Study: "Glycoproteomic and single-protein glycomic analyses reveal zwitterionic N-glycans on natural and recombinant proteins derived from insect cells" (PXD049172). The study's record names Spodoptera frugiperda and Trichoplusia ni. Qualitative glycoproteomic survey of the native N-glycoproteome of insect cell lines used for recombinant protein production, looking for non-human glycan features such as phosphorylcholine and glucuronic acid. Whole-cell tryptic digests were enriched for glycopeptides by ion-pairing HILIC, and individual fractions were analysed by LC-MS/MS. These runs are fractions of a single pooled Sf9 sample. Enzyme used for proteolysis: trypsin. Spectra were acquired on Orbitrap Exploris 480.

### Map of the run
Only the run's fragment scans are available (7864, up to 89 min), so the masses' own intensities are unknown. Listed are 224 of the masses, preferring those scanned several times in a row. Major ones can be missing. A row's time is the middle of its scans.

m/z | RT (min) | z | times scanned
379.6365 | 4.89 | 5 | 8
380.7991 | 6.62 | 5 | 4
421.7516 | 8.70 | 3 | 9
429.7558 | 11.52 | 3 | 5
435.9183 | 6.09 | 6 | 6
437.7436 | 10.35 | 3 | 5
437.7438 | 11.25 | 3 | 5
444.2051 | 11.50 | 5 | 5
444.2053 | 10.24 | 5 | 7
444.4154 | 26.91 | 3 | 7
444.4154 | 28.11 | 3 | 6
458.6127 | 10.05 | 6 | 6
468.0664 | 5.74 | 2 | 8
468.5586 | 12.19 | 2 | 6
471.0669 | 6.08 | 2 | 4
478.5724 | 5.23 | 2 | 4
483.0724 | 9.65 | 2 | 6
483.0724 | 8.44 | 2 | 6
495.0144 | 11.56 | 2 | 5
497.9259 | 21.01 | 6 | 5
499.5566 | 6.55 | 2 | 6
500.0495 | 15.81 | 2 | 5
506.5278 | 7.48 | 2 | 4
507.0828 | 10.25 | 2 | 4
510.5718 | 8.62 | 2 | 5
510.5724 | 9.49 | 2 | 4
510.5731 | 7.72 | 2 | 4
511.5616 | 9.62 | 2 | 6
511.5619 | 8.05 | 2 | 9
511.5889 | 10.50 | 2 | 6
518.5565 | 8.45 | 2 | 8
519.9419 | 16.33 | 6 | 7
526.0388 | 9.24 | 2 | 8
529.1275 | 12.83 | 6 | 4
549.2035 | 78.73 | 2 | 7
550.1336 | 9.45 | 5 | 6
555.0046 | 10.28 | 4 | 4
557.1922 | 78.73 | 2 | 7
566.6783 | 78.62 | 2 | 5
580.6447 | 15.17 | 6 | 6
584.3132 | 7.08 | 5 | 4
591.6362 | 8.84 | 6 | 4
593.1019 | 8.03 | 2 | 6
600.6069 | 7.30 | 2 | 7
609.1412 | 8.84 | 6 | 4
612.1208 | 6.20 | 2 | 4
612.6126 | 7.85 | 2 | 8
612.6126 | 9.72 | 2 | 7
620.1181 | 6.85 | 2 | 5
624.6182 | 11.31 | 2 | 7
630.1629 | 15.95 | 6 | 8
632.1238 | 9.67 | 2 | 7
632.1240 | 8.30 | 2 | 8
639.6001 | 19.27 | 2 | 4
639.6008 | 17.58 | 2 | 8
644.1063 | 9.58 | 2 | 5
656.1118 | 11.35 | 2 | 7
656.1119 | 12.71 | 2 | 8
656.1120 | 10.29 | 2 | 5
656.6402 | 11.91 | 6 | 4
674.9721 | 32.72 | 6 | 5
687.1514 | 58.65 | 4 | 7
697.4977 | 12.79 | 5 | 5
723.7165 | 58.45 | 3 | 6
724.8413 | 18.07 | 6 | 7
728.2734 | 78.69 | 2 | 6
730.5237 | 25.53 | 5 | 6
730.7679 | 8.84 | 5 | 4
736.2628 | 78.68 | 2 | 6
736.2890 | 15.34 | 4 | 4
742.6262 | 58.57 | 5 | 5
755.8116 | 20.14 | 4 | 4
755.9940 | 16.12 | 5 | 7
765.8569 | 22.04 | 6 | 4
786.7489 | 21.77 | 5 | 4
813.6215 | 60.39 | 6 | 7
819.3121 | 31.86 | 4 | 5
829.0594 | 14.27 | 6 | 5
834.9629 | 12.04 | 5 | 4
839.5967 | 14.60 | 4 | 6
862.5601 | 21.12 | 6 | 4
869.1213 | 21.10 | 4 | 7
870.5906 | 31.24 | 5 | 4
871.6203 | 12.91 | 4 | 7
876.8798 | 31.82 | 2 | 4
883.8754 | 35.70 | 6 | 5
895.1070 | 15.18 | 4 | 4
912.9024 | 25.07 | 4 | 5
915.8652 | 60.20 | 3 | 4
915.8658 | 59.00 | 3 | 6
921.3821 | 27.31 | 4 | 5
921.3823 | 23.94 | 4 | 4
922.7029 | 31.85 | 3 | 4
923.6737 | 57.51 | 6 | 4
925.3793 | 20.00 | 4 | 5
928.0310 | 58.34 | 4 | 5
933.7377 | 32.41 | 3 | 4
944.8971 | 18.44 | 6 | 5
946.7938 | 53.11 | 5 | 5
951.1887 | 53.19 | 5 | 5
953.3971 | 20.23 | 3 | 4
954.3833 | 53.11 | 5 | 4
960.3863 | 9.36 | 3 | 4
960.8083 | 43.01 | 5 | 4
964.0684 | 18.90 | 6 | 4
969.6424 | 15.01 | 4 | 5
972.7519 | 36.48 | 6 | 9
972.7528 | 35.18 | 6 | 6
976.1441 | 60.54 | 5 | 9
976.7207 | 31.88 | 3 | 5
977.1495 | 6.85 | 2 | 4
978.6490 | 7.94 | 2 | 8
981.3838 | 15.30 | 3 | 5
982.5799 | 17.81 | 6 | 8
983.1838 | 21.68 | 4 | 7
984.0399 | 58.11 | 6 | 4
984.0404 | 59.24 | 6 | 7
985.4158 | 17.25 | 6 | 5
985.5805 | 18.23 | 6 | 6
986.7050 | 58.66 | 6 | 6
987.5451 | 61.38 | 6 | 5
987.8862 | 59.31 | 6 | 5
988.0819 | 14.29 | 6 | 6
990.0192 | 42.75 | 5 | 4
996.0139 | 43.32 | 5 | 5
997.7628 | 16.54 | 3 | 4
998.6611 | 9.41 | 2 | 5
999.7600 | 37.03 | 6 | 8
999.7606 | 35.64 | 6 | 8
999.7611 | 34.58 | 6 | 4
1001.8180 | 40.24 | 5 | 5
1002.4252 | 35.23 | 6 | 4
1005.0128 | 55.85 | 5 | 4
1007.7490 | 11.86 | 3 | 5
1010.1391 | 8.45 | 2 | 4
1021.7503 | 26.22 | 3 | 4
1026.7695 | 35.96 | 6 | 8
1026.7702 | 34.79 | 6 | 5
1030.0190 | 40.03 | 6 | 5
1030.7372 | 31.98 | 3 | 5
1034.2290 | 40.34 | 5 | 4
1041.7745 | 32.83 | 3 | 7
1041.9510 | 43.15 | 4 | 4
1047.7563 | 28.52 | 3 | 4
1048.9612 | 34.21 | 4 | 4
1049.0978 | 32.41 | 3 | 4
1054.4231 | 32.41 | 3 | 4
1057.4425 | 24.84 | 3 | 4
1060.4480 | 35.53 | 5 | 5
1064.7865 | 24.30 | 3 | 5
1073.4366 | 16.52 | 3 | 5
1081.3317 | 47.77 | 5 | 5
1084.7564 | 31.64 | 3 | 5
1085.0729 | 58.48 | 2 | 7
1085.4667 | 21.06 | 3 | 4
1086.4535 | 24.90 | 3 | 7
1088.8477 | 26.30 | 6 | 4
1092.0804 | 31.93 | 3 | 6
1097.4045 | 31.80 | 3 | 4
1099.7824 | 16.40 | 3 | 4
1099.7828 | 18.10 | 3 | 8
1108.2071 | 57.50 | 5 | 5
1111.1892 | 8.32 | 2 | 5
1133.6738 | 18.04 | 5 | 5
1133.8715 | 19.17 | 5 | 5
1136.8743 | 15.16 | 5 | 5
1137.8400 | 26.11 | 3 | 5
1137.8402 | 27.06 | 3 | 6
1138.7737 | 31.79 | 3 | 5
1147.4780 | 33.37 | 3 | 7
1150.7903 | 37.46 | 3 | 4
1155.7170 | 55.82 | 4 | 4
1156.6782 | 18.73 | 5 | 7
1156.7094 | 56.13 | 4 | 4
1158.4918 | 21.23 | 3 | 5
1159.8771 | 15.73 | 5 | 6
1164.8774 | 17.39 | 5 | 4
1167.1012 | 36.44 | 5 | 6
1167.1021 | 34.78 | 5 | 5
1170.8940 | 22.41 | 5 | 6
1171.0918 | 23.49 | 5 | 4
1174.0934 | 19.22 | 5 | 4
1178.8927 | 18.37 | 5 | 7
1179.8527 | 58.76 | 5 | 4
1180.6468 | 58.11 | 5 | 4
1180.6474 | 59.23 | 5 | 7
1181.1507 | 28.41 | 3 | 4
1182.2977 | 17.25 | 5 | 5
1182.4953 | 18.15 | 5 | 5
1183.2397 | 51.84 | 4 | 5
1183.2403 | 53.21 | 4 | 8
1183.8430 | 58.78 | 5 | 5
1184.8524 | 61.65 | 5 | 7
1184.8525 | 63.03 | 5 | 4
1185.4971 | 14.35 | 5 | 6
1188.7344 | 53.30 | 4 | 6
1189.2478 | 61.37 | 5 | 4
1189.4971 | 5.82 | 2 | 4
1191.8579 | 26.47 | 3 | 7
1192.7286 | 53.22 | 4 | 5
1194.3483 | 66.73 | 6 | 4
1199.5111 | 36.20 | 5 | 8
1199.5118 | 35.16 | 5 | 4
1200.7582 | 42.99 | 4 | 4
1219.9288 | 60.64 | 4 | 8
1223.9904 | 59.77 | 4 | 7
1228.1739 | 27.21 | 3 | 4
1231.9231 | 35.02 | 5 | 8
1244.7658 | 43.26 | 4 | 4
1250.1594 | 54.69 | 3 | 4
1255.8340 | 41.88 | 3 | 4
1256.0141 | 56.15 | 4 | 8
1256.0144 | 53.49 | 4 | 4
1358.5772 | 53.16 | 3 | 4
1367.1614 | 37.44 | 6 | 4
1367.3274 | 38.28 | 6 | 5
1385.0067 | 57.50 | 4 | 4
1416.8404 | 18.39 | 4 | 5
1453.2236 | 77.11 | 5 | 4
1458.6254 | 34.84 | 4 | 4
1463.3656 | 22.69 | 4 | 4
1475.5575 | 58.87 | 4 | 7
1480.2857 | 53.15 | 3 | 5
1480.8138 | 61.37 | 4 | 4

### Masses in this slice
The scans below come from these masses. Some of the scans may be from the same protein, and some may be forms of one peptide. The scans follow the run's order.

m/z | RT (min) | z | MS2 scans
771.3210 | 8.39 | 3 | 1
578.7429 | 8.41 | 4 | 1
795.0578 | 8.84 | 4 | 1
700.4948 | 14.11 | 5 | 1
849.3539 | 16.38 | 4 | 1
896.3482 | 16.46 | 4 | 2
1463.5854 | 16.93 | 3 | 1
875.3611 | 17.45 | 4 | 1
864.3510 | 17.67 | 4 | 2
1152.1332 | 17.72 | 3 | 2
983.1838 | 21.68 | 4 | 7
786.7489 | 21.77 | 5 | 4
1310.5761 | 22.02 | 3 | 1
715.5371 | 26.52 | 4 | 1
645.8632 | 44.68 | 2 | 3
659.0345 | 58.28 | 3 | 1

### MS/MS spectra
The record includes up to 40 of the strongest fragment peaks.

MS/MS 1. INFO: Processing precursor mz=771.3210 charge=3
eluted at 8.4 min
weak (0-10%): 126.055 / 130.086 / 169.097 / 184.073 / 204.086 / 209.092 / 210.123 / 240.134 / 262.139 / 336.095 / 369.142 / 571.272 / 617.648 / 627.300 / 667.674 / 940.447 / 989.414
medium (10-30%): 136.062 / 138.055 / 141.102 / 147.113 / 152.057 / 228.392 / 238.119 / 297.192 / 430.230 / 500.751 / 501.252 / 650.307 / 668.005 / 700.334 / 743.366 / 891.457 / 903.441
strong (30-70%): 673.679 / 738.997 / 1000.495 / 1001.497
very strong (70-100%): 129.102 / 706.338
Suggested sequence: S[Phospho]VS[Phospho]PAKS[Phospho]TGEKPSEEKPADK
Match confidence: 70%
Alternatives: S[Phospho]VS[Phospho]PAKST[Phospho]GEKPSEEKPADK (confidence 20%)
Protein: Serine/arginine repetitive matrix protein 1 (LOC126911927, A0A9R0EZM4)
Assigned peaks, taking the likeliest candidate: 129.102: y1-H2O, 130.086: y1-NH3, 147.113: y1, 169.097: b2-H3PO4, 262.139: y2, 336.095: b3-H3PO4, 430.230: y4, 500.751: y9++, 501.252: y9++ 13C, 903.441: y8, 1000.495: y9, 1001.497: y9 13C

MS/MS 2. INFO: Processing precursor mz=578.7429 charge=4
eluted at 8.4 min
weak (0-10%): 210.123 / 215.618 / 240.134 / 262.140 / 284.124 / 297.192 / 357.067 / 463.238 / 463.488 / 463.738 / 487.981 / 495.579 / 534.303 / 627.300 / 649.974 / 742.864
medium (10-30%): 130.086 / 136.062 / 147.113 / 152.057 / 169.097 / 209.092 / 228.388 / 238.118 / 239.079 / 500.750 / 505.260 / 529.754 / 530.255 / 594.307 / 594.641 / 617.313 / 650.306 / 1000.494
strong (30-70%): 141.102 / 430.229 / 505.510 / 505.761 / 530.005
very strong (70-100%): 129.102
Suggested sequence: S[Phospho]VS[Phospho]PAKS[Phospho]TGEKPSEEKPADK
Match confidence: 60%
Alternatives: S[Phospho]VS[Phospho]PAKST[Phospho]GEKPSEEKPADK (confidence 25%)
Protein: Serine/arginine repetitive matrix protein 1 (LOC126911927, A0A9R0EZM4)
Assigned peaks, taking the likeliest candidate: 129.102: y1-H2O, 130.086: y1-NH3, 147.113: y1, 169.097: b2-H3PO4, 215.618: y4++, 239.079: a2, 262.140: y2, 284.124: int. PAD, 297.192: int. PAK, 430.229: y4, 500.750: y9++, 742.864: y14-H3PO4++, 1000.494: y9

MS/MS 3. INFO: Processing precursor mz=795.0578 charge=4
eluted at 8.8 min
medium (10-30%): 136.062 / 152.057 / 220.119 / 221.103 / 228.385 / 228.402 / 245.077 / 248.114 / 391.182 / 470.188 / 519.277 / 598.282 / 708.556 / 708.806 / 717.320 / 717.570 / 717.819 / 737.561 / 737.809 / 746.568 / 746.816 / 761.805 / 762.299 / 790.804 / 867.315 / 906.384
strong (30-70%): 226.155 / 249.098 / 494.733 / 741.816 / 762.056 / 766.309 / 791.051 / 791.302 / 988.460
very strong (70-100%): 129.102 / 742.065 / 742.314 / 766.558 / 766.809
Suggested sequence: QHGSEGDS[Phospho]DRPPS[Phospho]TEGS[Phospho]PKPEQDKKED
Match confidence: 15%
Alternatives: QHGS[Phospho]EGDS[Phospho]DRPPSTEGS[Phospho]PKPEQDKKED (confidence 10%); QHGS[Phospho]EGDSDRPPS[Phospho]TEGS[Phospho]PKPEQDKKED (confidence 10%); QHGSEGDS[Phospho]DRPPST[Phospho]EGS[Phospho]PKPEQDKKED (confidence 5%)
Protein: Endoplasmic reticulum junction formation protein lunapark (LOC118279929, A0A9R0E4P4), if the peptide is right
Assigned peaks, taking the likeliest candidate: 245.077: y2-H2O, 248.114: b2-H2O, 249.098: b2-NH3, 391.182: y3, 494.733: y8++, 519.277: y4, 790.804: precursor-NH3++++, 791.051: precursor-NH3++++ 13C, 791.302: precursor-NH3++++ 13C2, 988.460: y8

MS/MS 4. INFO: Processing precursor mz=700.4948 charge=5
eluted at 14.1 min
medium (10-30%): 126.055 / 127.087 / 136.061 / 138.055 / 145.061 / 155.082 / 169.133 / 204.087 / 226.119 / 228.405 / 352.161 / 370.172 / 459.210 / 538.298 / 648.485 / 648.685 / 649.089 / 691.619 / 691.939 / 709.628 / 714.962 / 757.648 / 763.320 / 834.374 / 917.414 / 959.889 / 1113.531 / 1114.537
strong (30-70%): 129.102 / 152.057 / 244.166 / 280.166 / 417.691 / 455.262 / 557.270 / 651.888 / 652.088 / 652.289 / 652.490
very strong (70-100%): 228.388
Suggested sequence: SGPGAANGNHDGHDDAKNQENEAPVT[Phospho]PTT[Phospho]PNPK via the M+1 peak
Match confidence: 85%
Protein: Eukaryotic translation initiation factor 5 (LOC118267830, A0A9R0DP28)
Assigned peaks: 129.102: y1-H2O, 145.061: b2, 226.119: int. PGA, 244.166: y2, 352.161: b5-H2O, 370.172: b5, 417.691: y7++, 455.262: y4, 459.210: y8-H3PO4++, 538.298: y5-H3PO4, 557.270: y10-H3PO4++, 763.320: y13++, 834.374: y7, 917.414: y8-H3PO4, 1113.531: y10-H3PO4, 1114.537: y10-H3PO4 13C

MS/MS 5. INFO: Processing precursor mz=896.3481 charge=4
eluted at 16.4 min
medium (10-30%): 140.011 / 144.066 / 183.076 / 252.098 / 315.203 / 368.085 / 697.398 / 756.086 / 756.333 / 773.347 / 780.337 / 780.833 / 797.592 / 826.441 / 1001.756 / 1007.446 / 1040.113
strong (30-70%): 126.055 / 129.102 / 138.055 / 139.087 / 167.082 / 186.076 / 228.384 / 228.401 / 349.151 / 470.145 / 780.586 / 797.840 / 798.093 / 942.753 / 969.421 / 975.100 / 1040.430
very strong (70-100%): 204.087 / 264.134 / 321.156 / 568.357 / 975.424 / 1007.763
Suggested sequence: EAS[Phospho]PPPESETSEQKGDS[Phospho]QS[Phospho]AESEEEEPRPAK
Match confidence: 5%
Alternatives: EAS[Phospho]PPPESETS[Phospho]EQKGDS[Phospho]QSAESEEEEPRPAK (confidence 5%); EAS[Phospho]PPPES[Phospho]ETSEQKGDS[Phospho]QSAESEEEEPRPAK (confidence 5%); EAS[Phospho]PPPESETSEQKGDS[Phospho]QSAES[Phospho]EEEEPRPAK (confidence 5%)
Protein: Regulator of chromosome condensation isoform X1 (LOC118276655, A0A9R0DF94), if the peptide is right
Assigned peaks, taking the likeliest candidate: 129.102: y1-H2O, 183.076: b2-H2O, 315.203: y3, 368.085: b3, 568.357: y5, 697.398: y6, 826.441: y7

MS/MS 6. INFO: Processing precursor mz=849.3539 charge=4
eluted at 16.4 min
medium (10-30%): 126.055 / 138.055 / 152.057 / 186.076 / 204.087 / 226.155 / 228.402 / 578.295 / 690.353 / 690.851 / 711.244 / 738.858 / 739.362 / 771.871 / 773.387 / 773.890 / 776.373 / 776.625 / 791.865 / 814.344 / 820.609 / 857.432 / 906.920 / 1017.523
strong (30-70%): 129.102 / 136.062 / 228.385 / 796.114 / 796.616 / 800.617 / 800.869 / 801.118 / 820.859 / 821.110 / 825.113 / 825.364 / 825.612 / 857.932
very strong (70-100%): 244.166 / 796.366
Suggested sequence: RGS[Phospho]SAGDGGSSSKTST[Phospho]PAPS[Phospho]PQHTTETAAAQPK
Match confidence: 10%
Alternatives: RGSS[Phospho]AGDGGSS[Phospho]SKTSTPAPS[Phospho]PQHTTETAAAQPK (confidence 10%); RGS[Phospho]SAGDGGSSSKTS[Phospho]TPAPS[Phospho]PQHTTETAAAQPK (confidence 10%); RGS[Phospho]SAGDGGSSS[Phospho]KTSTPAPS[Phospho]PQHTTETAAAQPK (confidence 10%)
Protein: Protein AF-10 isoform X1 (LOC118266262, A0A9R0E8I5), if the peptide is right
Assigned peaks, taking the likeliest candidate: 129.102: y1-H2O, 226.155: y2-H2O, 244.166: y2, 690.353: y13++, 690.851: y13++ 13C, 711.244: b7, 773.387: y15-H3PO4++, 773.890: y15-H3PO4++ 13C, 814.344: b10-H3PO4, 857.432: y17-H3PO4++, 857.932: y17-H3PO4++ 13C, 1017.523: y10

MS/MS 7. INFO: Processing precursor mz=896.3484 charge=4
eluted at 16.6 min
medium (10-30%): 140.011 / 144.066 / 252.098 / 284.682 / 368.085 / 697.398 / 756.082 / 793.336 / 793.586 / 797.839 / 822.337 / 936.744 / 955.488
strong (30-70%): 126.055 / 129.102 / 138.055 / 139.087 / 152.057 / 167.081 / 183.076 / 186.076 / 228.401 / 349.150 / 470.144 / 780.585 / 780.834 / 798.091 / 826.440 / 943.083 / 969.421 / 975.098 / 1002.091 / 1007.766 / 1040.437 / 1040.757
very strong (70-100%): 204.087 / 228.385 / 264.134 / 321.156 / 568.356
Suggested sequence: EAS[Phospho]PPPESETSEQKGDS[Phospho]QS[Phospho]AESEEEEPRPAK
Match confidence: 5%
Alternatives: EAS[Phospho]PPPESETS[Phospho]EQKGDS[Phospho]QSAESEEEEPRPAK (confidence 5%); EAS[Phospho]PPPES[Phospho]ETSEQKGDS[Phospho]QSAESEEEEPRPAK (confidence 5%); EAS[Phospho]PPPESETSEQKGDS[Phospho]QSAES[Phospho]EEEEPRPAK (confidence 5%)
Protein: Regulator of chromosome condensation isoform X1 (LOC118276655, A0A9R0DF94), if the peptide is right
Assigned peaks, taking the likeliest candidate: 129.102: y1-H2O, 183.076: b2-H2O, 284.682: y5++, 368.085: b3, 568.356: y5, 697.398: y6, 826.440: y7, 955.488: y8

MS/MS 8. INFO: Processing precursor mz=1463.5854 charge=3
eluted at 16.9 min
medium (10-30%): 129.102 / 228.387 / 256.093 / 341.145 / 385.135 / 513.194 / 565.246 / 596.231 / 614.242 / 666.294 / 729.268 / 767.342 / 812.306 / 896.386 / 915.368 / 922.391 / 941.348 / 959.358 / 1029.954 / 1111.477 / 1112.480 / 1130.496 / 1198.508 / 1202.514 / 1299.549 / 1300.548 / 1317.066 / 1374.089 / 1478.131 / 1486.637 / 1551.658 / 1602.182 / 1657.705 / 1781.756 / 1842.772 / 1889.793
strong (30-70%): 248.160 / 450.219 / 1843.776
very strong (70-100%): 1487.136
Suggested sequence: S[Phospho]ADEQTDTEQTEPENTQTEDSKPETTDTSSQETTDSDTK via the M+2 peak
Match confidence: 40%
Alternatives: S[Phospho]ADEQTDTEQTEPEN[Deamidated]TQTEDSKPETTDTSSQETTDSDTK via the M+1 peak (confidence 30%); S[Phospho]ADEQTDTEQTEPENTQ[Deamidated]TEDSKPETTDTSSQETTDSDTK via the M+1 peak (confidence 20%)
Protein: Regulator of chromosome condensation isoform X1 (LOC118276655, A0A9R0DF94)
Assigned peaks, taking the likeliest candidate: 129.102: y1-H2O, 248.160: y2, 256.093: b3-H3PO4, 341.145: int. PEN, 385.135: b4-H3PO4, 450.219: y4, 513.194: b5-H3PO4, 565.246: y5, 614.242: b6-H3PO4, 666.294: y6, 729.268: b7-H3PO4, 767.342: y7, 896.386: y8, 959.358: b9-H3PO4, 1111.477: y10, 1112.480: y10 13C, 1198.508: y11, 1299.549: y12, 1300.548: y12 13C, 1478.131: y27-NH3++, 1486.637: y27++, 1487.136: y27++ 13C, 1842.772: y17, 1843.776: y17 13C

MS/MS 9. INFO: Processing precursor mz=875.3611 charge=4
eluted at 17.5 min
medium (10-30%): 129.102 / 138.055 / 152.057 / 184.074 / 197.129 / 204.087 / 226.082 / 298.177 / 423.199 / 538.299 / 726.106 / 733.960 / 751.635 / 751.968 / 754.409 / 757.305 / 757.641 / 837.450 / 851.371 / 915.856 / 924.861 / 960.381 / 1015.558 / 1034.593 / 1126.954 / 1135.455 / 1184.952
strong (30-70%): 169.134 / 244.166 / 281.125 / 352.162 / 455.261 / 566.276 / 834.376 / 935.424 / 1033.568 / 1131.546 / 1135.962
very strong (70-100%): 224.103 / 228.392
Suggested sequence: S[Phospho]GPGAAN[Deamidated]GNHDGHDDAKNQENEAPVTPT[Phospho]TPNPK
Match confidence: 45%
Alternatives: S[Phospho]GPGAANGNHDGHDDAKNQEN[Deamidated]EAPVTPT[Phospho]TPNPK (confidence 15%); S[Phospho]GPGAANGNHDGHDDAKN[Deamidated]QENEAPVTPT[Phospho]TPNPK (confidence 15%); S[Phospho]GPGAANGN[Deamidated]HDGHDDAKNQENEAPVTPT[Phospho]TPNPK (confidence 10%)
Protein: Eukaryotic translation initiation factor 5 (LOC118267830, A0A9R0DP28)
Assigned peaks, taking the likeliest candidate: 129.102: y1-H2O, 169.134: int. PV-CO, 197.129: int. PV, 224.103: b3-H3PO4, 244.166: y2, 281.125: b4-H3PO4, 298.177: int. PVT, 352.162: b5-H3PO4, 423.199: b6-H3PO4, 455.261: y4, 538.299: y5-H2O, 566.276: y10++, 834.376: y7, 837.450: y8-H3PO4, 935.424: y8, 1033.568: y10-H3PO4, 1131.546: y10, 1135.455: b23-H3PO4++, 1135.962: b23-H3PO4++ 13C

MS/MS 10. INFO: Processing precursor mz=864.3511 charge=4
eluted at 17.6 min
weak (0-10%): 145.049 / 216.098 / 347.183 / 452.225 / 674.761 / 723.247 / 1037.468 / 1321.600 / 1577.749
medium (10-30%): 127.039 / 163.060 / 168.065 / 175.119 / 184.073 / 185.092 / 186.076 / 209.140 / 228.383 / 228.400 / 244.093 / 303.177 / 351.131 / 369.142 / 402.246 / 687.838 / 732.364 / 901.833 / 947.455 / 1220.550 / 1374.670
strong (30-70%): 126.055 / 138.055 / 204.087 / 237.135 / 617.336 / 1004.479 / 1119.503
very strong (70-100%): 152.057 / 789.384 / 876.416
Suggested sequence: HVQSSSKS[Phospho]PS[Phospho]PT[Phospho]PSATANETTDGASGDSQVQR
Match confidence: 15%
Alternatives: HVQSS[Phospho]SKS[Phospho]PS[Phospho]PTPSATANETTDGASGDSQVQR (confidence 15%); HVQSSS[Phospho]KS[Phospho]PS[Phospho]PTPSATANETTDGASGDSQVQR (confidence 15%); HVQSSSKS[Phospho]PS[Phospho]PTPS[Phospho]ATANETTDGASGDSQVQR (confidence 10%)
Protein: Tudor and KH domain-containing protein homolog isoform X1 (LOC118271802, A0A9R0EUJ3), if the peptide is right
Assigned peaks, taking the likeliest candidate: 175.119: y1, 185.092: int. PS, 209.140: a2, 216.098: int. QS, 237.135: b2, 244.093: int. NE, 303.177: y2, 347.183: b3-H2O, 402.246: y3, 452.225: b4, 617.336: y5, 723.247: b12-H2O++, 732.364: y6, 789.384: y7, 876.416: y8, 901.833: b16-NH3++, 947.455: y9, 1004.479: y10, 1119.503: y11, 1220.550: y12, 1321.600: y13

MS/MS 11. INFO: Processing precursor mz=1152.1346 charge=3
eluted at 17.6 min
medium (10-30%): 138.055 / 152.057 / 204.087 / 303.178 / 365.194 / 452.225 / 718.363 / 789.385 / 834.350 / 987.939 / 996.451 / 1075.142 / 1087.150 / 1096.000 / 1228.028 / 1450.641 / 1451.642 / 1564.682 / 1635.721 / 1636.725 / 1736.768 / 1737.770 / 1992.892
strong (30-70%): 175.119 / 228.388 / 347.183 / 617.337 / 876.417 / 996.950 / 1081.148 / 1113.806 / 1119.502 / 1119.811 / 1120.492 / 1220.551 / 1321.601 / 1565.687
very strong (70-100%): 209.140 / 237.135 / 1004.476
Suggested sequence: HVQSS[Phospho]SKS[Phospho]PS[Phospho]PTPSATANETTDGASGDSQVQR
Match confidence: 30%
Alternatives: HVQSSS[Phospho]KS[Phospho]PS[Phospho]PTPSATANETTDGASGDSQVQR (confidence 30%); HVQSSSKS[Phospho]PS[Phospho]PT[Phospho]PSATANETTDGASGDSQVQR (confidence 10%); HVQSSS[Phospho]KS[Phospho]PSPT[Phospho]PSATANETTDGASGDSQVQR (confidence 10%)
Protein: Tudor and KH domain-containing protein homolog isoform X1 (LOC118271802, A0A9R0EUJ3), if the peptide is right
Assigned peaks, taking the likeliest candidate: 175.119: y1, 209.140: a2, 237.135: b2, 303.178: y2, 347.183: b3-H2O, 365.194: b3, 452.225: b4, 617.337: y5, 789.385: y7, 834.350: b7, 876.417: y8, 987.939: y20-NH3++, 996.451: y20++, 996.950: y20++ 13C, 1004.476: y10, 1119.502: y11, 1220.551: y12, 1321.601: y13, 1450.641: y14, 1451.642: y14 13C, 1564.682: y15, 1565.687: y15 13C, 1635.721: y16, 1636.725: y16 13C, 1736.768: y17, 1737.770: y17 13C

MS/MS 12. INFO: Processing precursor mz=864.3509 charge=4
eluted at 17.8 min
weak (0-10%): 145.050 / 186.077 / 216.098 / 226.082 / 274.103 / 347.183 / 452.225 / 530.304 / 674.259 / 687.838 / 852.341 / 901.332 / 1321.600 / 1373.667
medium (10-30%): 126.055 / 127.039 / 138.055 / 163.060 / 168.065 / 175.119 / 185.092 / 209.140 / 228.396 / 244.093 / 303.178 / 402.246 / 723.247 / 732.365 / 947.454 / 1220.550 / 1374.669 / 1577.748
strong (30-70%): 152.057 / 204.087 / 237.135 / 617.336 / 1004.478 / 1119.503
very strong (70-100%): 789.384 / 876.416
Suggested sequence: HVQSS[Phospho]SKS[Phospho]PSPT[Phospho]PSATANETTDGASGDSQVQR
Match confidence: 15%
Alternatives: HVQSS[Phospho]SKSPS[Phospho]PT[Phospho]PSATANETTDGASGDSQVQR (confidence 15%); HVQSSSKS[Phospho]PSPT[Phospho]PS[Phospho]ATANETTDGASGDSQVQR (confidence 15%); HVQSSSKSPS[Phospho]PT[Phospho]PS[Phospho]ATANETTDGASGDSQVQR (confidence 10%)
Protein: Tudor and KH domain-containing protein homolog isoform X1 (LOC118271802, A0A9R0EUJ3), if the peptide is right
Assigned peaks, taking the likeliest candidate: 175.119: y1, 185.092: int. PS, 209.140: a2, 216.098: int. QS, 226.082: int. NE-H2O, 237.135: b2, 244.093: int. NE, 274.103: int. TDG, 303.178: y2, 347.183: b3-H2O, 402.246: y3, 452.225: b4, 530.304: y4, 617.336: y5, 723.247: b12-H2O++, 732.365: y6, 789.384: y7, 876.416: y8, 901.332: b16-H2O++, 947.454: y9, 1004.478: y10, 1119.503: y11, 1220.550: y12, 1321.600: y13

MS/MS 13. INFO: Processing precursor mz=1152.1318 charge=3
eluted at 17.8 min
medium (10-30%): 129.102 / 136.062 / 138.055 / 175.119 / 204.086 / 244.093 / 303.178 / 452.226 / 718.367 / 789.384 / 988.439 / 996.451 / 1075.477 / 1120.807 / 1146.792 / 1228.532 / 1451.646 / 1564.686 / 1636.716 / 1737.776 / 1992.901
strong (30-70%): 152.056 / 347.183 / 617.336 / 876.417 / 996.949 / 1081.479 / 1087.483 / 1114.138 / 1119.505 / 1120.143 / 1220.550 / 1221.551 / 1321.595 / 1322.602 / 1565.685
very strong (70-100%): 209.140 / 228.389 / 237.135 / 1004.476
Suggested sequence: HVQSSSKS[Phospho]PS[Phospho]PT[Phospho]PSATANETTDGASGDSQVQR
Match confidence: 20%
Alternatives: HVQSSS[Phospho]KS[Phospho]PS[Phospho]PTPSATANETTDGASGDSQVQR (confidence 20%); HVQSS[Phospho]SKS[Phospho]PS[Phospho]PTPSATANETTDGASGDSQVQR (confidence 20%); HVQSS[Phospho]SKS[Phospho]PSPT[Phospho]PSATANETTDGASGDSQVQR (confidence 5%)
Protein: Tudor and KH domain-containing protein homolog isoform X1 (LOC118271802, A0A9R0EUJ3), if the peptide is right
Assigned peaks, taking the likeliest candidate: 175.119: y1, 209.140: a2, 237.135: b2, 244.093: int. NE, 303.178: y2, 347.183: b3-H2O, 452.226: b4, 617.336: y5, 789.384: y7, 876.417: y8, 996.451: y20++, 996.949: y20++ 13C, 1004.476: y10, 1119.505: y11, 1220.550: y12, 1221.551: y12 13C, 1321.595: y13, 1322.602: y13 13C, 1564.686: y15, 1565.685: y15 13C

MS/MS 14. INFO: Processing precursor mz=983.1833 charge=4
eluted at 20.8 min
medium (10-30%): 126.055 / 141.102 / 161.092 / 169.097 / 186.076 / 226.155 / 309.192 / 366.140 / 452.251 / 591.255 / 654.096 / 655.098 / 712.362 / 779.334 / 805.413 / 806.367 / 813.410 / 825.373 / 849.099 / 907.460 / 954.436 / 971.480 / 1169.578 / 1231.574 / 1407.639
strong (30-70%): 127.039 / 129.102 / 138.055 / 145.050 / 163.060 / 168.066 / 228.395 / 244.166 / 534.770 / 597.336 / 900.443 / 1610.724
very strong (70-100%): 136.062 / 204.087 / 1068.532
Suggested sequence: TSPS[Phospho]TPKPPEKPSSS[Phospho]PS[Phospho]TPQKSDTATPASTDGPAQPK
Match confidence: 15%
Alternatives: TS[Phospho]PSTPKPPEKPS[Phospho]SSPS[Phospho]TPQKSDTATPASTDGPAQPK (confidence 10%); TSPS[Phospho]TPKPPEKPS[Phospho]SS[Phospho]PSTPQKSDTATPASTDGPAQPK (confidence 10%); TSPS[Phospho]TPKPPEKPSSSPS[Phospho]T[Phospho]PQKSDTATPASTDGPAQPK (confidence 5%)
Protein: Protein piccolo isoform X1 (LOC118276143, A0A9R0ECE3), if the peptide is right
Assigned peaks, taking the likeliest candidate: 129.102: y1-H2O, 161.092: a2, 226.155: y2-H2O, 244.166: y2, 452.251: int. KPPE, 534.770: y11++, 591.255: int. PS[Phospho]TPK, 597.336: y6, 712.362: y7, 779.334: b7, 813.410: y8, 900.443: y9, 971.480: y10, 1068.532: y11, 1169.578: y12

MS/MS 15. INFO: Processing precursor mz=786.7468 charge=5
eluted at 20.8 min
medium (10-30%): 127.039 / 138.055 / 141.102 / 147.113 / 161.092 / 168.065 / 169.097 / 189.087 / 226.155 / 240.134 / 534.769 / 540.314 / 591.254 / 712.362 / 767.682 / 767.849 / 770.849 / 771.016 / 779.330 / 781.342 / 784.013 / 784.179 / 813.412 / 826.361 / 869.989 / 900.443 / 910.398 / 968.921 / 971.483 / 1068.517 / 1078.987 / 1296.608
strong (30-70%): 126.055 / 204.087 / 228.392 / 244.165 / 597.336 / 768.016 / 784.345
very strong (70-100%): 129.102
Suggested sequence: TSPS[Phospho]TPKPPEKPSS[Phospho]S[Phospho]PSTPQKSDTATPASTDGPAQPK
Match confidence: 10%
Alternatives: TSPS[Phospho]TPKPPEKPS[Phospho]SS[Phospho]PSTPQKSDTATPASTDGPAQPK (confidence 10%); TSPSTPKPPEKPS[Phospho]S[Phospho]S[Phospho]PSTPQKSDTATPASTDGPAQPK (confidence 5%); TSPS[Phospho]TPKPPEKPSS[Phospho]SPSTPQKSDTAT[Phospho]PASTDGPAQPK (confidence 5%)
Protein: Protein piccolo isoform X1 (LOC118276143, A0A9R0ECE3), if the peptide is right
Assigned peaks, taking the likeliest candidate: 129.102: y1-H2O, 147.113: y1, 161.092: a2, 189.087: b2, 226.155: y2-H2O, 244.165: y2, 534.769: y11++, 540.314: y5, 591.254: int. PS[Phospho]TPK, 597.336: y6, 712.362: y7, 779.330: b7, 813.412: y8, 900.443: y9, 971.483: y10

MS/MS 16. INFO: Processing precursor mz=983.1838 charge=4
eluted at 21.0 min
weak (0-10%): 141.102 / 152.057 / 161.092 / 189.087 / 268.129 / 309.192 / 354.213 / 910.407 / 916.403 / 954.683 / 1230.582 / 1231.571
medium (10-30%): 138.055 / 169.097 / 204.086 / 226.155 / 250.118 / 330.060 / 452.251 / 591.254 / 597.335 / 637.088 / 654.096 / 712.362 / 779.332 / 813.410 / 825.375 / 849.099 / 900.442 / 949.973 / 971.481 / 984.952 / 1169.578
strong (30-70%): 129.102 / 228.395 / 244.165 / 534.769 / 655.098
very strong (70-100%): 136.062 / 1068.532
Suggested sequence: TSPS[Phospho]TPKPPEKPSS[Phospho]S[Phospho]PSTPQKSDTATPASTDGPAQPK
Match confidence: 15%
Alternatives: TSPS[Phospho]TPKPPEKPS[Phospho]SS[Phospho]PSTPQKSDTATPASTDGPAQPK (confidence 15%); TSPS[Phospho]TPKPPEKPS[Phospho]SSPST[Phospho]PQKSDTATPASTDGPAQPK (confidence 5%); TSPS[Phospho]TPKPPEKPSS[Phospho]SPST[Phospho]PQKSDTATPASTDGPAQPK (confidence 5%)
Protein: Protein piccolo isoform X1 (LOC118276143, A0A9R0ECE3), if the peptide is right
Assigned peaks, taking the likeliest candidate: 129.102: y1-H2O, 161.092: a2, 189.087: b2, 226.155: y2-H2O, 244.165: y2, 268.129: b3-H2O, 354.213: y3-H2O, 452.251: int. KPPE, 534.769: y11++, 591.254: int. PS[Phospho]TPK, 597.335: y6, 712.362: y7, 779.332: b7, 813.410: y8, 900.442: y9, 971.481: y10, 1068.532: y11, 1169.578: y12, 1230.582: b11

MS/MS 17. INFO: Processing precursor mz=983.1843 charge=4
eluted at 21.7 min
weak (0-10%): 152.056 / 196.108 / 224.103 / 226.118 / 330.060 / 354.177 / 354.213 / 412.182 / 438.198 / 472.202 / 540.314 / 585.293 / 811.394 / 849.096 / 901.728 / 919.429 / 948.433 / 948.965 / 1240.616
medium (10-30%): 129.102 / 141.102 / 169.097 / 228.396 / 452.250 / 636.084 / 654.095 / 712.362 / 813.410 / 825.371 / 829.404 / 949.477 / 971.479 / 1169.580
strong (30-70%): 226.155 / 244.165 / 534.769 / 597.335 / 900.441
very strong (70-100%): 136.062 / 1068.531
Suggested sequence: TSPSTPKPPEKPS[Phospho]SS[Phospho]PS[Phospho]TPQKSDTATPASTDGPAQPK
Match confidence: 15%
Alternatives: TS[Phospho]PSTPKPPEKPS[Phospho]SSPS[Phospho]TPQKSDTATPASTDGPAQPK (confidence 15%); TSPST[Phospho]PKPPEKPS[Phospho]SSPS[Phospho]TPQKSDTATPASTDGPAQPK (confidence 5%); TSPSTPKPPEKPS[Phospho]SSPS[Phospho]T[Phospho]PQKSDTATPASTDGPAQPK (confidence 5%)
Protein: Protein piccolo isoform X1 (LOC118276143, A0A9R0ECE3), if the peptide is right
Assigned peaks, taking the likeliest candidate: 129.102: y1-H2O, 141.102: int. PA-CO, 169.097: int. PA, 226.118: int. PQ, 226.155: y2-H2O, 244.165: y2, 354.177: int. GPAQ, 354.213: y3-H2O, 452.250: int. KPPE, 472.202: int. PASTD, 534.769: y11++, 540.314: y5, 585.293: y12++, 597.335: y6, 712.362: y7, 813.410: y8, 900.441: y9, 948.965: y19++, 971.479: y10, 1068.531: y11, 1169.580: y12, 1240.616: y13

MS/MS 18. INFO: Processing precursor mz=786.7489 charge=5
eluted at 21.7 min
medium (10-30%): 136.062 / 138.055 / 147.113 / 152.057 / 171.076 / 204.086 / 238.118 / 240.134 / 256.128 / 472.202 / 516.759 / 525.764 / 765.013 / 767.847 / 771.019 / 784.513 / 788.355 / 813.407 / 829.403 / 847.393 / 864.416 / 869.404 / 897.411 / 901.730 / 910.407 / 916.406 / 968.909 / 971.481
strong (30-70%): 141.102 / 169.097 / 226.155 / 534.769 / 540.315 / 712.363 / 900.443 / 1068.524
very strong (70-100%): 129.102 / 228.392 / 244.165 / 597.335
Suggested sequence: TS[Phospho]PSTPKPPEKPS[Phospho]S[Phospho]SPSTPQKSDTATPASTDGPAQPK
Match confidence: 10%
Alternatives: TS[Phospho]PS[Phospho]TPKPPEKPSS[Phospho]SPSTPQKSDTATPASTDGPAQPK (confidence 10%); TSPSTPKPPEKPS[Phospho]S[Phospho]S[Phospho]PSTPQKSDTATPASTDGPAQPK (confidence 10%); TS[Phospho]PS[Phospho]TPKPPEKPS[Phospho]SSPSTPQKSDTATPASTDGPAQPK (confidence 10%)
Protein: Protein piccolo isoform X1 (LOC118276143, A0A9R0ECE3), if the peptide is right
Assigned peaks, taking the likeliest candidate: 129.102: y1-H2O, 141.102: int. PA-CO, 147.113: y1, 169.097: int. PA, 171.076: b2-H3PO4, 226.155: y2-H2O, 238.118: int. PAS-H2O, 244.165: y2, 256.128: int. PAS, 472.202: int. PASTD, 525.764: y11-H2O++, 534.769: y11++, 540.315: y5, 597.335: y6, 712.363: y7, 813.407: y8, 900.443: y9, 971.481: y10, 1068.524: y11

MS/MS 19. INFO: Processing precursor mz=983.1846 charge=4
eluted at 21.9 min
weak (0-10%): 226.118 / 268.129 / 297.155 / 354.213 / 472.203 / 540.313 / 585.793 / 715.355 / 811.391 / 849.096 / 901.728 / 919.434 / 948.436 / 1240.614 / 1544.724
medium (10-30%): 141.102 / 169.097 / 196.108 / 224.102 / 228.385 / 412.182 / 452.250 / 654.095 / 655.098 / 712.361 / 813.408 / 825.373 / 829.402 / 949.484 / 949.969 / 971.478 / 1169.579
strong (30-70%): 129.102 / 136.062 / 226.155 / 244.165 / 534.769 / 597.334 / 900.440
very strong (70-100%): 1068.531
Suggested sequence: TSPSTPKPPEKPS[Phospho]S[Phospho]S[Phospho]PSTPQKSDTATPASTDGPAQPK
Match confidence: 15%
Alternatives: TS[Phospho]PSTPKPPEKPS[Phospho]S[Phospho]SPSTPQKSDTATPASTDGPAQPK (confidence 15%); TSPSTPKPPEKPS[Phospho]S[Phospho]SPST[Phospho]PQKSDTATPASTDGPAQPK (confidence 5%); TSPSTPKPPEKPS[Phospho]S[Phospho]SPSTPQKS[Phospho]DTATPASTDGPAQPK (confidence 5%)
Protein: Protein piccolo isoform X1 (LOC118276143, A0A9R0ECE3), if the peptide is right
Assigned peaks, taking the likeliest candidate: 129.102: y1-H2O, 141.102: int. PA-CO, 169.097: int. PA, 226.118: int. PQ, 226.155: y2-H2O, 244.165: y2, 268.129: b3-H2O, 297.155: int. PAQ, 354.213: y3-H2O, 452.250: int. KPPE, 472.203: int. PASTD, 534.769: y11++, 540.313: y5, 597.334: y6, 712.361: y7, 813.408: y8, 900.440: y9, 971.478: y10, 1068.531: y11, 1169.579: y12, 1240.614: y13

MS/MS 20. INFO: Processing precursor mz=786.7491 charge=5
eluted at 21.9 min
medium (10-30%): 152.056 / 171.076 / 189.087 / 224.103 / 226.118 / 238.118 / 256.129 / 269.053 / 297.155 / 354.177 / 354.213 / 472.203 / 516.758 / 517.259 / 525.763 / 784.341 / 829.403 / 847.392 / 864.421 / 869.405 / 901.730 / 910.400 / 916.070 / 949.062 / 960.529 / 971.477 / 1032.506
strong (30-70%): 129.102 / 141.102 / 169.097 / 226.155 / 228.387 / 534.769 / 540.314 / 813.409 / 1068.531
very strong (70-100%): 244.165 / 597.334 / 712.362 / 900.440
Suggested sequence: TSPST[Phospho]PKPPEKPS[Phospho]SS[Phospho]PSTPQKSDTATPASTDGPAQPK
Match confidence: 10%
Alternatives: TSPS[Phospho]T[Phospho]PKPPEKPSSS[Phospho]PSTPQKSDTATPASTDGPAQPK (confidence 5%); TS[Phospho]PST[Phospho]PKPPEKPS[Phospho]SSPSTPQKSDTATPASTDGPAQPK (confidence 5%); TSPST[Phospho]PKPPEKPS[Phospho]SSPST[Phospho]PQKSDTATPASTDGPAQPK (confidence 5%)
Protein: Protein piccolo isoform X1 (LOC118276143, A0A9R0ECE3), if the peptide is right
Assigned peaks, taking the likeliest candidate: 129.102: y1-H2O, 141.102: int. PA-CO, 169.097: int. PA, 171.076: b2-H2O, 189.087: b2, 226.118: int. PQ, 226.155: y2-H2O, 238.118: int. PAS-H2O, 244.165: y2, 256.129: int. PAS, 269.053: int. ST[Phospho], 297.155: int. PAQ, 354.177: int. GPAQ, 354.213: y3-H2O, 472.203: int. PASTD, 525.763: y11-H2O++, 534.769: y11++, 540.314: y5, 597.334: y6, 712.362: y7, 813.409: y8, 900.440: y9, 971.477: y10, 1068.531: y11

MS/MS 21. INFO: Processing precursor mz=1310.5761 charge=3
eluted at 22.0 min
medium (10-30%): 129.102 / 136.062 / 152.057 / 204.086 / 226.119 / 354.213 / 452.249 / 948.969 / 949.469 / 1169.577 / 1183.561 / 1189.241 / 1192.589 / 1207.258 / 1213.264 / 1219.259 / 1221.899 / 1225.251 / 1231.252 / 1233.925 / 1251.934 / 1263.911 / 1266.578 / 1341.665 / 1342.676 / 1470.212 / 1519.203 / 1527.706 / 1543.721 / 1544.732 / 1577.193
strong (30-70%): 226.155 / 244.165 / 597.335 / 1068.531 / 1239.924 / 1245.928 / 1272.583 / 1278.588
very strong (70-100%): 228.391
Suggested sequence: TS[Phospho]PSTPKPPEKPS[Phospho]S[Phospho]SPSTPQKSDTATPASTDGPAQPK
Match confidence: 10%
Alternatives: TSPSTPKPPEKPS[Phospho]S[Phospho]S[Phospho]PSTPQKSDTATPASTDGPAQPK (confidence 10%); TSPST[Phospho]PKPPEKPS[Phospho]S[Phospho]SPSTPQKSDTATPASTDGPAQPK (confidence 5%)
Protein: Protein piccolo isoform X1 (LOC118276143, A0A9R0ECE3), if the peptide is right
Assigned peaks, taking the likeliest candidate: 129.102: y1-H2O, 226.155: y2-H2O, 244.165: y2, 354.213: y3-H2O, 597.335: y6, 948.969: y19++, 949.469: y19++ 13C, 1068.531: y11, 1169.577: y12, 1341.665: y14, 1342.676: y14 13C, 1543.721: y16, 1544.732: y16 13C

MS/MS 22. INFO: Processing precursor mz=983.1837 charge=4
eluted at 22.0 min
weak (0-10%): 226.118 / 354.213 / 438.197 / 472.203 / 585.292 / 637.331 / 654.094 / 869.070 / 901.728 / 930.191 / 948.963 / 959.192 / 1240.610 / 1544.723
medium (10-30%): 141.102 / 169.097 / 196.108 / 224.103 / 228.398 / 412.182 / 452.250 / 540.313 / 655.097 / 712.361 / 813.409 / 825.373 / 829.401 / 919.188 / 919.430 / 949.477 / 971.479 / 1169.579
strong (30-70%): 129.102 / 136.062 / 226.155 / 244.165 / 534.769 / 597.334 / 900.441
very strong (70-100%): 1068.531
Suggested sequence: TSPSTPKPPEKPS[Phospho]S[Phospho]S[Phospho]PSTPQKSDTATPASTDGPAQPK
Match confidence: 20%
Alternatives: TS[Phospho]PSTPKPPEKPS[Phospho]S[Phospho]SPSTPQKSDTATPASTDGPAQPK (confidence 15%); TSPST[Phospho]PKPPEKPS[Phospho]S[Phospho]SPSTPQKSDTATPASTDGPAQPK (confidence 5%); TSPSTPKPPEKPS[Phospho]S[Phospho]SPST[Phospho]PQKSDTATPASTDGPAQPK (confidence 5%)
Protein: Protein piccolo isoform X1 (LOC118276143, A0A9R0ECE3), if the peptide is right
Assigned peaks, taking the likeliest candidate: 129.102: y1-H2O, 141.102: int. PA-CO, 169.097: int. PA, 226.118: int. PQ, 226.155: y2-H2O, 244.165: y2, 354.213: y3-H2O, 452.250: int. KPPE, 472.203: int. PASTD, 534.769: y11++, 540.313: y5, 585.292: y12++, 597.334: y6, 712.361: y7, 813.409: y8, 900.441: y9, 948.963: y19++, 971.479: y10, 1068.531: y11, 1169.579: y12, 1240.610: y13

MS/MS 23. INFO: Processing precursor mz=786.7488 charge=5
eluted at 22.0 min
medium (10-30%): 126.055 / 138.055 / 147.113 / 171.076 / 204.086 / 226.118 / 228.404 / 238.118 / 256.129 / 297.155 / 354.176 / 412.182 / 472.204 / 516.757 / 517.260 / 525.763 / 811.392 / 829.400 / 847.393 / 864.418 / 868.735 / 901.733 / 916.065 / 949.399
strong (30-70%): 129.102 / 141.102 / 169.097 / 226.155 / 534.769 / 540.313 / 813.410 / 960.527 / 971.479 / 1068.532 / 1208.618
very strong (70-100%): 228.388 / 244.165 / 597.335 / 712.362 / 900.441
Suggested sequence: TS[Phospho]PS[Phospho]T[Phospho]PKPPEKPSSSPSTPQKSDTATPASTDGPAQPK
Match confidence: 15%
Alternatives: TSPS[Phospho]T[Phospho]PKPPEKPSSS[Phospho]PSTPQKSDTATPASTDGPAQPK (confidence 10%); T[Phospho]SPST[Phospho]PKPPEKPSSS[Phospho]PSTPQKSDTATPASTDGPAQPK (confidence 10%); T[Phospho]SPS[Phospho]TPKPPEKPSSS[Phospho]PSTPQKSDTATPASTDGPAQPK (confidence 5%)
Protein: Protein piccolo isoform X1 (LOC118276143, A0A9R0ECE3), if the peptide is right
Assigned peaks, taking the likeliest candidate: 129.102: y1-H2O, 141.102: int. PA-CO, 147.113: y1, 169.097: int. PA, 171.076: b2-H3PO4, 226.118: int. PQ, 226.155: y2-H2O, 238.118: int. PAS-H2O, 244.165: y2, 256.129: int. PAS, 297.155: int. PAQ, 354.176: int. GPAQ, 472.204: int. PASTD, 525.763: y11-H2O++, 534.769: y11++, 540.313: y5, 597.335: y6, 712.362: y7, 813.410: y8, 900.441: y9, 971.479: y10, 1068.532: y11

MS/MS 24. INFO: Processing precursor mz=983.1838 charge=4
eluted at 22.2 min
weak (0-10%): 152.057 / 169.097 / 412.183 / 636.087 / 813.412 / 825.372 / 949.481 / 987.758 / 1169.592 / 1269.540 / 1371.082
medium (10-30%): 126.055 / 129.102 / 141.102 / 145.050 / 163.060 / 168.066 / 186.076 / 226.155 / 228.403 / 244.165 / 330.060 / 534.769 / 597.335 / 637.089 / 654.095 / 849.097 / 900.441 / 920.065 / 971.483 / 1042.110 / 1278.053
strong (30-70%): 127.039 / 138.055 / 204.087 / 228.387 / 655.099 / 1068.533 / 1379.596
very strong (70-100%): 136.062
Suggested sequence: no peptide assigned

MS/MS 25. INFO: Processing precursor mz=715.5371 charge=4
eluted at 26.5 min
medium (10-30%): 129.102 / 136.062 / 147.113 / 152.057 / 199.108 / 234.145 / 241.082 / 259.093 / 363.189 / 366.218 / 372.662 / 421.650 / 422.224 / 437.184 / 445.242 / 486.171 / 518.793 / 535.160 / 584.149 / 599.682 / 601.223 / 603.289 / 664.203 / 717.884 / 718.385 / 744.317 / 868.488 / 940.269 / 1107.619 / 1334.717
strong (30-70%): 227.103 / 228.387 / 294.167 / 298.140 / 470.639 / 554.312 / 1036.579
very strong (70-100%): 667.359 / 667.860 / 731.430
Suggested sequence: RHS[Phospho]S[Phospho]AS[Phospho]GDEEETPEAPAHPLVSTSK
Match confidence: 98%
Protein: peptidylprolyl isomerase (LOC118269677, A0A9R0F5N1)
Assigned peaks: 129.102: y1-H2O, 147.113: y1, 199.108: int. TP, 227.103: int. PE, 234.145: y2, 241.082: int. EE-H2O, 259.093: int. EE, 294.167: b2, 298.140: int. PEA, 363.189: b3-H3PO4, 366.218: y7++, 422.224: y4, 445.242: y13+++, 470.639: b8-H3PO4++, 518.793: y10++, 535.160: b9-H3PO4++, 554.312: y11++, 584.149: b9++, 599.682: b10-H3PO4++, 601.223: b5-H3PO4, 603.289: int. PEAPAH, 664.203: b11-H3PO4++, 667.359: y13++, 667.860: y13++ 13C, 717.884: y14++, 718.385: y14++ 13C, 731.430: y7, 868.488: y8, 940.269: b8-H3PO4, 1036.579: y10, 1107.619: y11

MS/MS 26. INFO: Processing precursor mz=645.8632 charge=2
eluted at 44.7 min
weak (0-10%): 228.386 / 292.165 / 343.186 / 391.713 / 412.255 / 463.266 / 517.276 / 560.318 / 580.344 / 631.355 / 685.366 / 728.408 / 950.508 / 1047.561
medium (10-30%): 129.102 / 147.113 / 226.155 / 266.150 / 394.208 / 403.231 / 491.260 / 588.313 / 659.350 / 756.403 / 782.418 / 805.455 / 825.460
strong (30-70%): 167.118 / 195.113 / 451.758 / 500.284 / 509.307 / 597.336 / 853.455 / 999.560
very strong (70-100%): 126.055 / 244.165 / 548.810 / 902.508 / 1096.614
Suggested sequence: PPPPPPQAPPAPK
Match confidence: 99%
Protein: Dihydrolipoyllysine-residue succinyltransferase component of 2-oxoglutarate dehydrogenase complex, mitochondrial (LOC113492358, A0A7E5VBH2, Trichoplusia ni)
Assigned peaks: 129.102: y1-H2O, 147.113: y1, 167.118: a2, 195.113: b2, 226.155: y2-H2O, 244.165: y2, 266.150: int. APP, 292.165: b3, 394.208: int. PPQA, 403.231: y8++, 412.255: y4, 451.758: y9++, 491.260: int. PPPQA, 500.284: y10++, 509.307: y5, 517.276: int. PPPPQ, 548.810: y11++, 580.344: y6, 588.313: int. PPPPQA, 597.336: y12++, 782.418: b8, 805.455: y8, 902.508: y9, 999.560: y10, 1047.561: b11, 1096.614: y11

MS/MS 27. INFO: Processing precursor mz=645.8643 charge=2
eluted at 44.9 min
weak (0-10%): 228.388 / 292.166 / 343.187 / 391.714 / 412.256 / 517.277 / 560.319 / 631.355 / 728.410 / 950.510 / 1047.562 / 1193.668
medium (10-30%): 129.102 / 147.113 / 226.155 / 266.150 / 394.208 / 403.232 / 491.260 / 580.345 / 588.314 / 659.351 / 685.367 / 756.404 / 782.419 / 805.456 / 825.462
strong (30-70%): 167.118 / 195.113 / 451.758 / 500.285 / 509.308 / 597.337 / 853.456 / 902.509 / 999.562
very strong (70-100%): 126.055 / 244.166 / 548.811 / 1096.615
Same precursor as scan 26 and at about the same time. The peaks in common include that scan's y8++, y9, y9++, y10, y10++, y11, y11++ and y12++.
Suggested sequence: PPPPPPQAPPAPK
Match confidence: 99%
Protein: Dihydrolipoyllysine-residue succinyltransferase component of 2-oxoglutarate dehydrogenase complex, mitochondrial (LOC113492358, A0A7E5VBH2, Trichoplusia ni)
Assigned peaks: 129.102: y1-H2O, 147.113: y1, 167.118: a2, 195.113: b2, 226.155: y2-H2O, 244.166: y2, 266.150: int. APP, 292.166: b3, 394.208: int. PPQA, 403.232: y8++, 412.256: y4, 451.758: y9++, 491.260: int. PPPQA, 500.285: y10++, 509.308: y5, 517.277: int. PPPPQ, 548.811: y11++, 580.345: y6, 588.314: int. PPPPQA, 597.337: y12++, 782.419: b8, 805.456: y8, 902.509: y9, 999.562: y10, 1047.562: b11, 1096.615: y11, 1193.668: y12

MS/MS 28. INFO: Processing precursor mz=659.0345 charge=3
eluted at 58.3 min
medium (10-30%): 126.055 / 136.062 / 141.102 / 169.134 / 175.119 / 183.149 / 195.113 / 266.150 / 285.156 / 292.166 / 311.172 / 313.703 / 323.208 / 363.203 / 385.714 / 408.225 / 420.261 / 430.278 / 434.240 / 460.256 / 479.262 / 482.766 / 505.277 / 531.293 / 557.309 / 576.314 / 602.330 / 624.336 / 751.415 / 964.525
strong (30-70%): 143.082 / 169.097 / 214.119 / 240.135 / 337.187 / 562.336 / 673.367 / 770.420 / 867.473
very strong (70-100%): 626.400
Suggested sequence: PAAPPPAPLRAPESPPRPR via the M+1 peak
Match confidence: 65%
Assigned peaks: 141.102: a2, 169.097: b2, 175.119: y1, 240.135: b3, 266.150: int. APP, 292.166: int. PPP, 337.187: b4, 363.203: int. APPP, 434.240: b5, 460.256: int. PPPAP, 531.293: b6, 602.330: b7

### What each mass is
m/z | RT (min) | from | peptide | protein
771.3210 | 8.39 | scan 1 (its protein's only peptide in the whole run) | S[Phospho]VS[Phospho]PAKS[Phospho]TGEKPSEEKPADK (site uncertain) | Serine/arginine repetitive matrix protein 1 (A0A9R0EZM4) (rests on one peptide)
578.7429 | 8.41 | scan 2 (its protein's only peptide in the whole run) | S[Phospho]VS[Phospho]PAKS[Phospho]TGEKPSEEKPADK (site uncertain) | Serine/arginine repetitive matrix protein 1 (A0A9R0EZM4) (rests on one peptide)
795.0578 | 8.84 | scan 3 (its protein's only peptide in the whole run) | QHGSEGDS[Phospho]DRPPS[Phospho]TEGS[Phospho]PKPEQDKKED (only a guess) | Endoplasmic reticulum junction formation protein lunapark (A0A9R0E4P4), if the peptide is right (rests on one peptide)
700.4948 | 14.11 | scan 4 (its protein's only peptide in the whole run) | SGPGAANGNHDGHDDAKNQENEAPVT[Phospho]PTT[Phospho]PNPK via the M+1 peak | Eukaryotic translation initiation factor 5 (A0A9R0DP28) (rests on one peptide)
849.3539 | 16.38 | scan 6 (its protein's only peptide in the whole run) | RGS[Phospho]SAGDGGSSSKTST[Phospho]PAPS[Phospho]PQHTTETAAAQPK (only a guess) | Protein AF-10 isoform X1 (A0A9R0E8I5), if the peptide is right (rests on one peptide)
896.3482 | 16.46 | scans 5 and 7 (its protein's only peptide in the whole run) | EAS[Phospho]PPPESETSEQKGDS[Phospho]QS[Phospho]AESEEEEPRPAK (only a guess) | Regulator of chromosome condensation isoform X1 (A0A9R0DF94), if the peptide is right (rests on one peptide)
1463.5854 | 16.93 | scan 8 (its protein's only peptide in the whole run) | S[Phospho]ADEQTDTEQTEPENTQTEDSKPETTDTSSQETTDSDTK via the M+2 peak (uncertain) | Regulator of chromosome condensation isoform X1 (A0A9R0DF94) (rests on one peptide)
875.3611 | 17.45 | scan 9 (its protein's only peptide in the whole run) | S[Phospho]GPGAAN[Deamidated]GNHDGHDDAKNQENEAPVTPT[Phospho]TPNPK (uncertain) | Eukaryotic translation initiation factor 5 (A0A9R0DP28) (rests on one peptide)
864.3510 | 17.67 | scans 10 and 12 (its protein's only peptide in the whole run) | HVQSSSKS[Phospho]PS[Phospho]PT[Phospho]PSATANETTDGASGDSQVQR (only a guess) | Tudor and KH domain-containing protein homolog isoform X1 (A0A9R0EUJ3), if the peptide is right (rests on one peptide)
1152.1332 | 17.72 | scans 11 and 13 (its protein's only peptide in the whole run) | HVQSS[Phospho]SKS[Phospho]PS[Phospho]PTPSATANETTDGASGDSQVQR (only a guess) | Tudor and KH domain-containing protein homolog isoform X1 (A0A9R0EUJ3), if the peptide is right (rests on one peptide)
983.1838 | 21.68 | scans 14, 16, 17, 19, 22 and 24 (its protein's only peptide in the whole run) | TSPSTPKPPEKPS[Phospho]S[Phospho]S[Phospho]PSTPQKSDTATPASTDGPAQPK (only a guess) | Protein piccolo isoform X1 (A0A9R0ECE3), if the peptide is right (rests on one peptide)
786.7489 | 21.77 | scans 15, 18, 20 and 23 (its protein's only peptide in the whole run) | TS[Phospho]PS[Phospho]T[Phospho]PKPPEKPSSSPSTPQKSDTATPASTDGPAQPK (only a guess) | Protein piccolo isoform X1 (A0A9R0ECE3), if the peptide is right (rests on one peptide)
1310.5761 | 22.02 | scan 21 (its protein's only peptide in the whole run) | TS[Phospho]PSTPKPPEKPS[Phospho]S[Phospho]SPSTPQKSDTATPASTDGPAQPK (only a guess) | Protein piccolo isoform X1 (A0A9R0ECE3), if the peptide is right (rests on one peptide)
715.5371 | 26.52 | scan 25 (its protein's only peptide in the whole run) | RHS[Phospho]S[Phospho]AS[Phospho]GDEEETPEAPAHPLVSTSK | peptidylprolyl isomerase (A0A9R0F5N1) (rests on one peptide)
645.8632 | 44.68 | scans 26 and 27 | PPPPPPQAPPAPK | Dihydrolipoyllysine-residue succinyltransferase component of 2-oxoglutarate dehydrogenase complex, mitochondrial (A0A7E5VBH2)
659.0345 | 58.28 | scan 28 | PAAPPPAPLRAPESPPRPR via the M+1 peak (uncertain) | -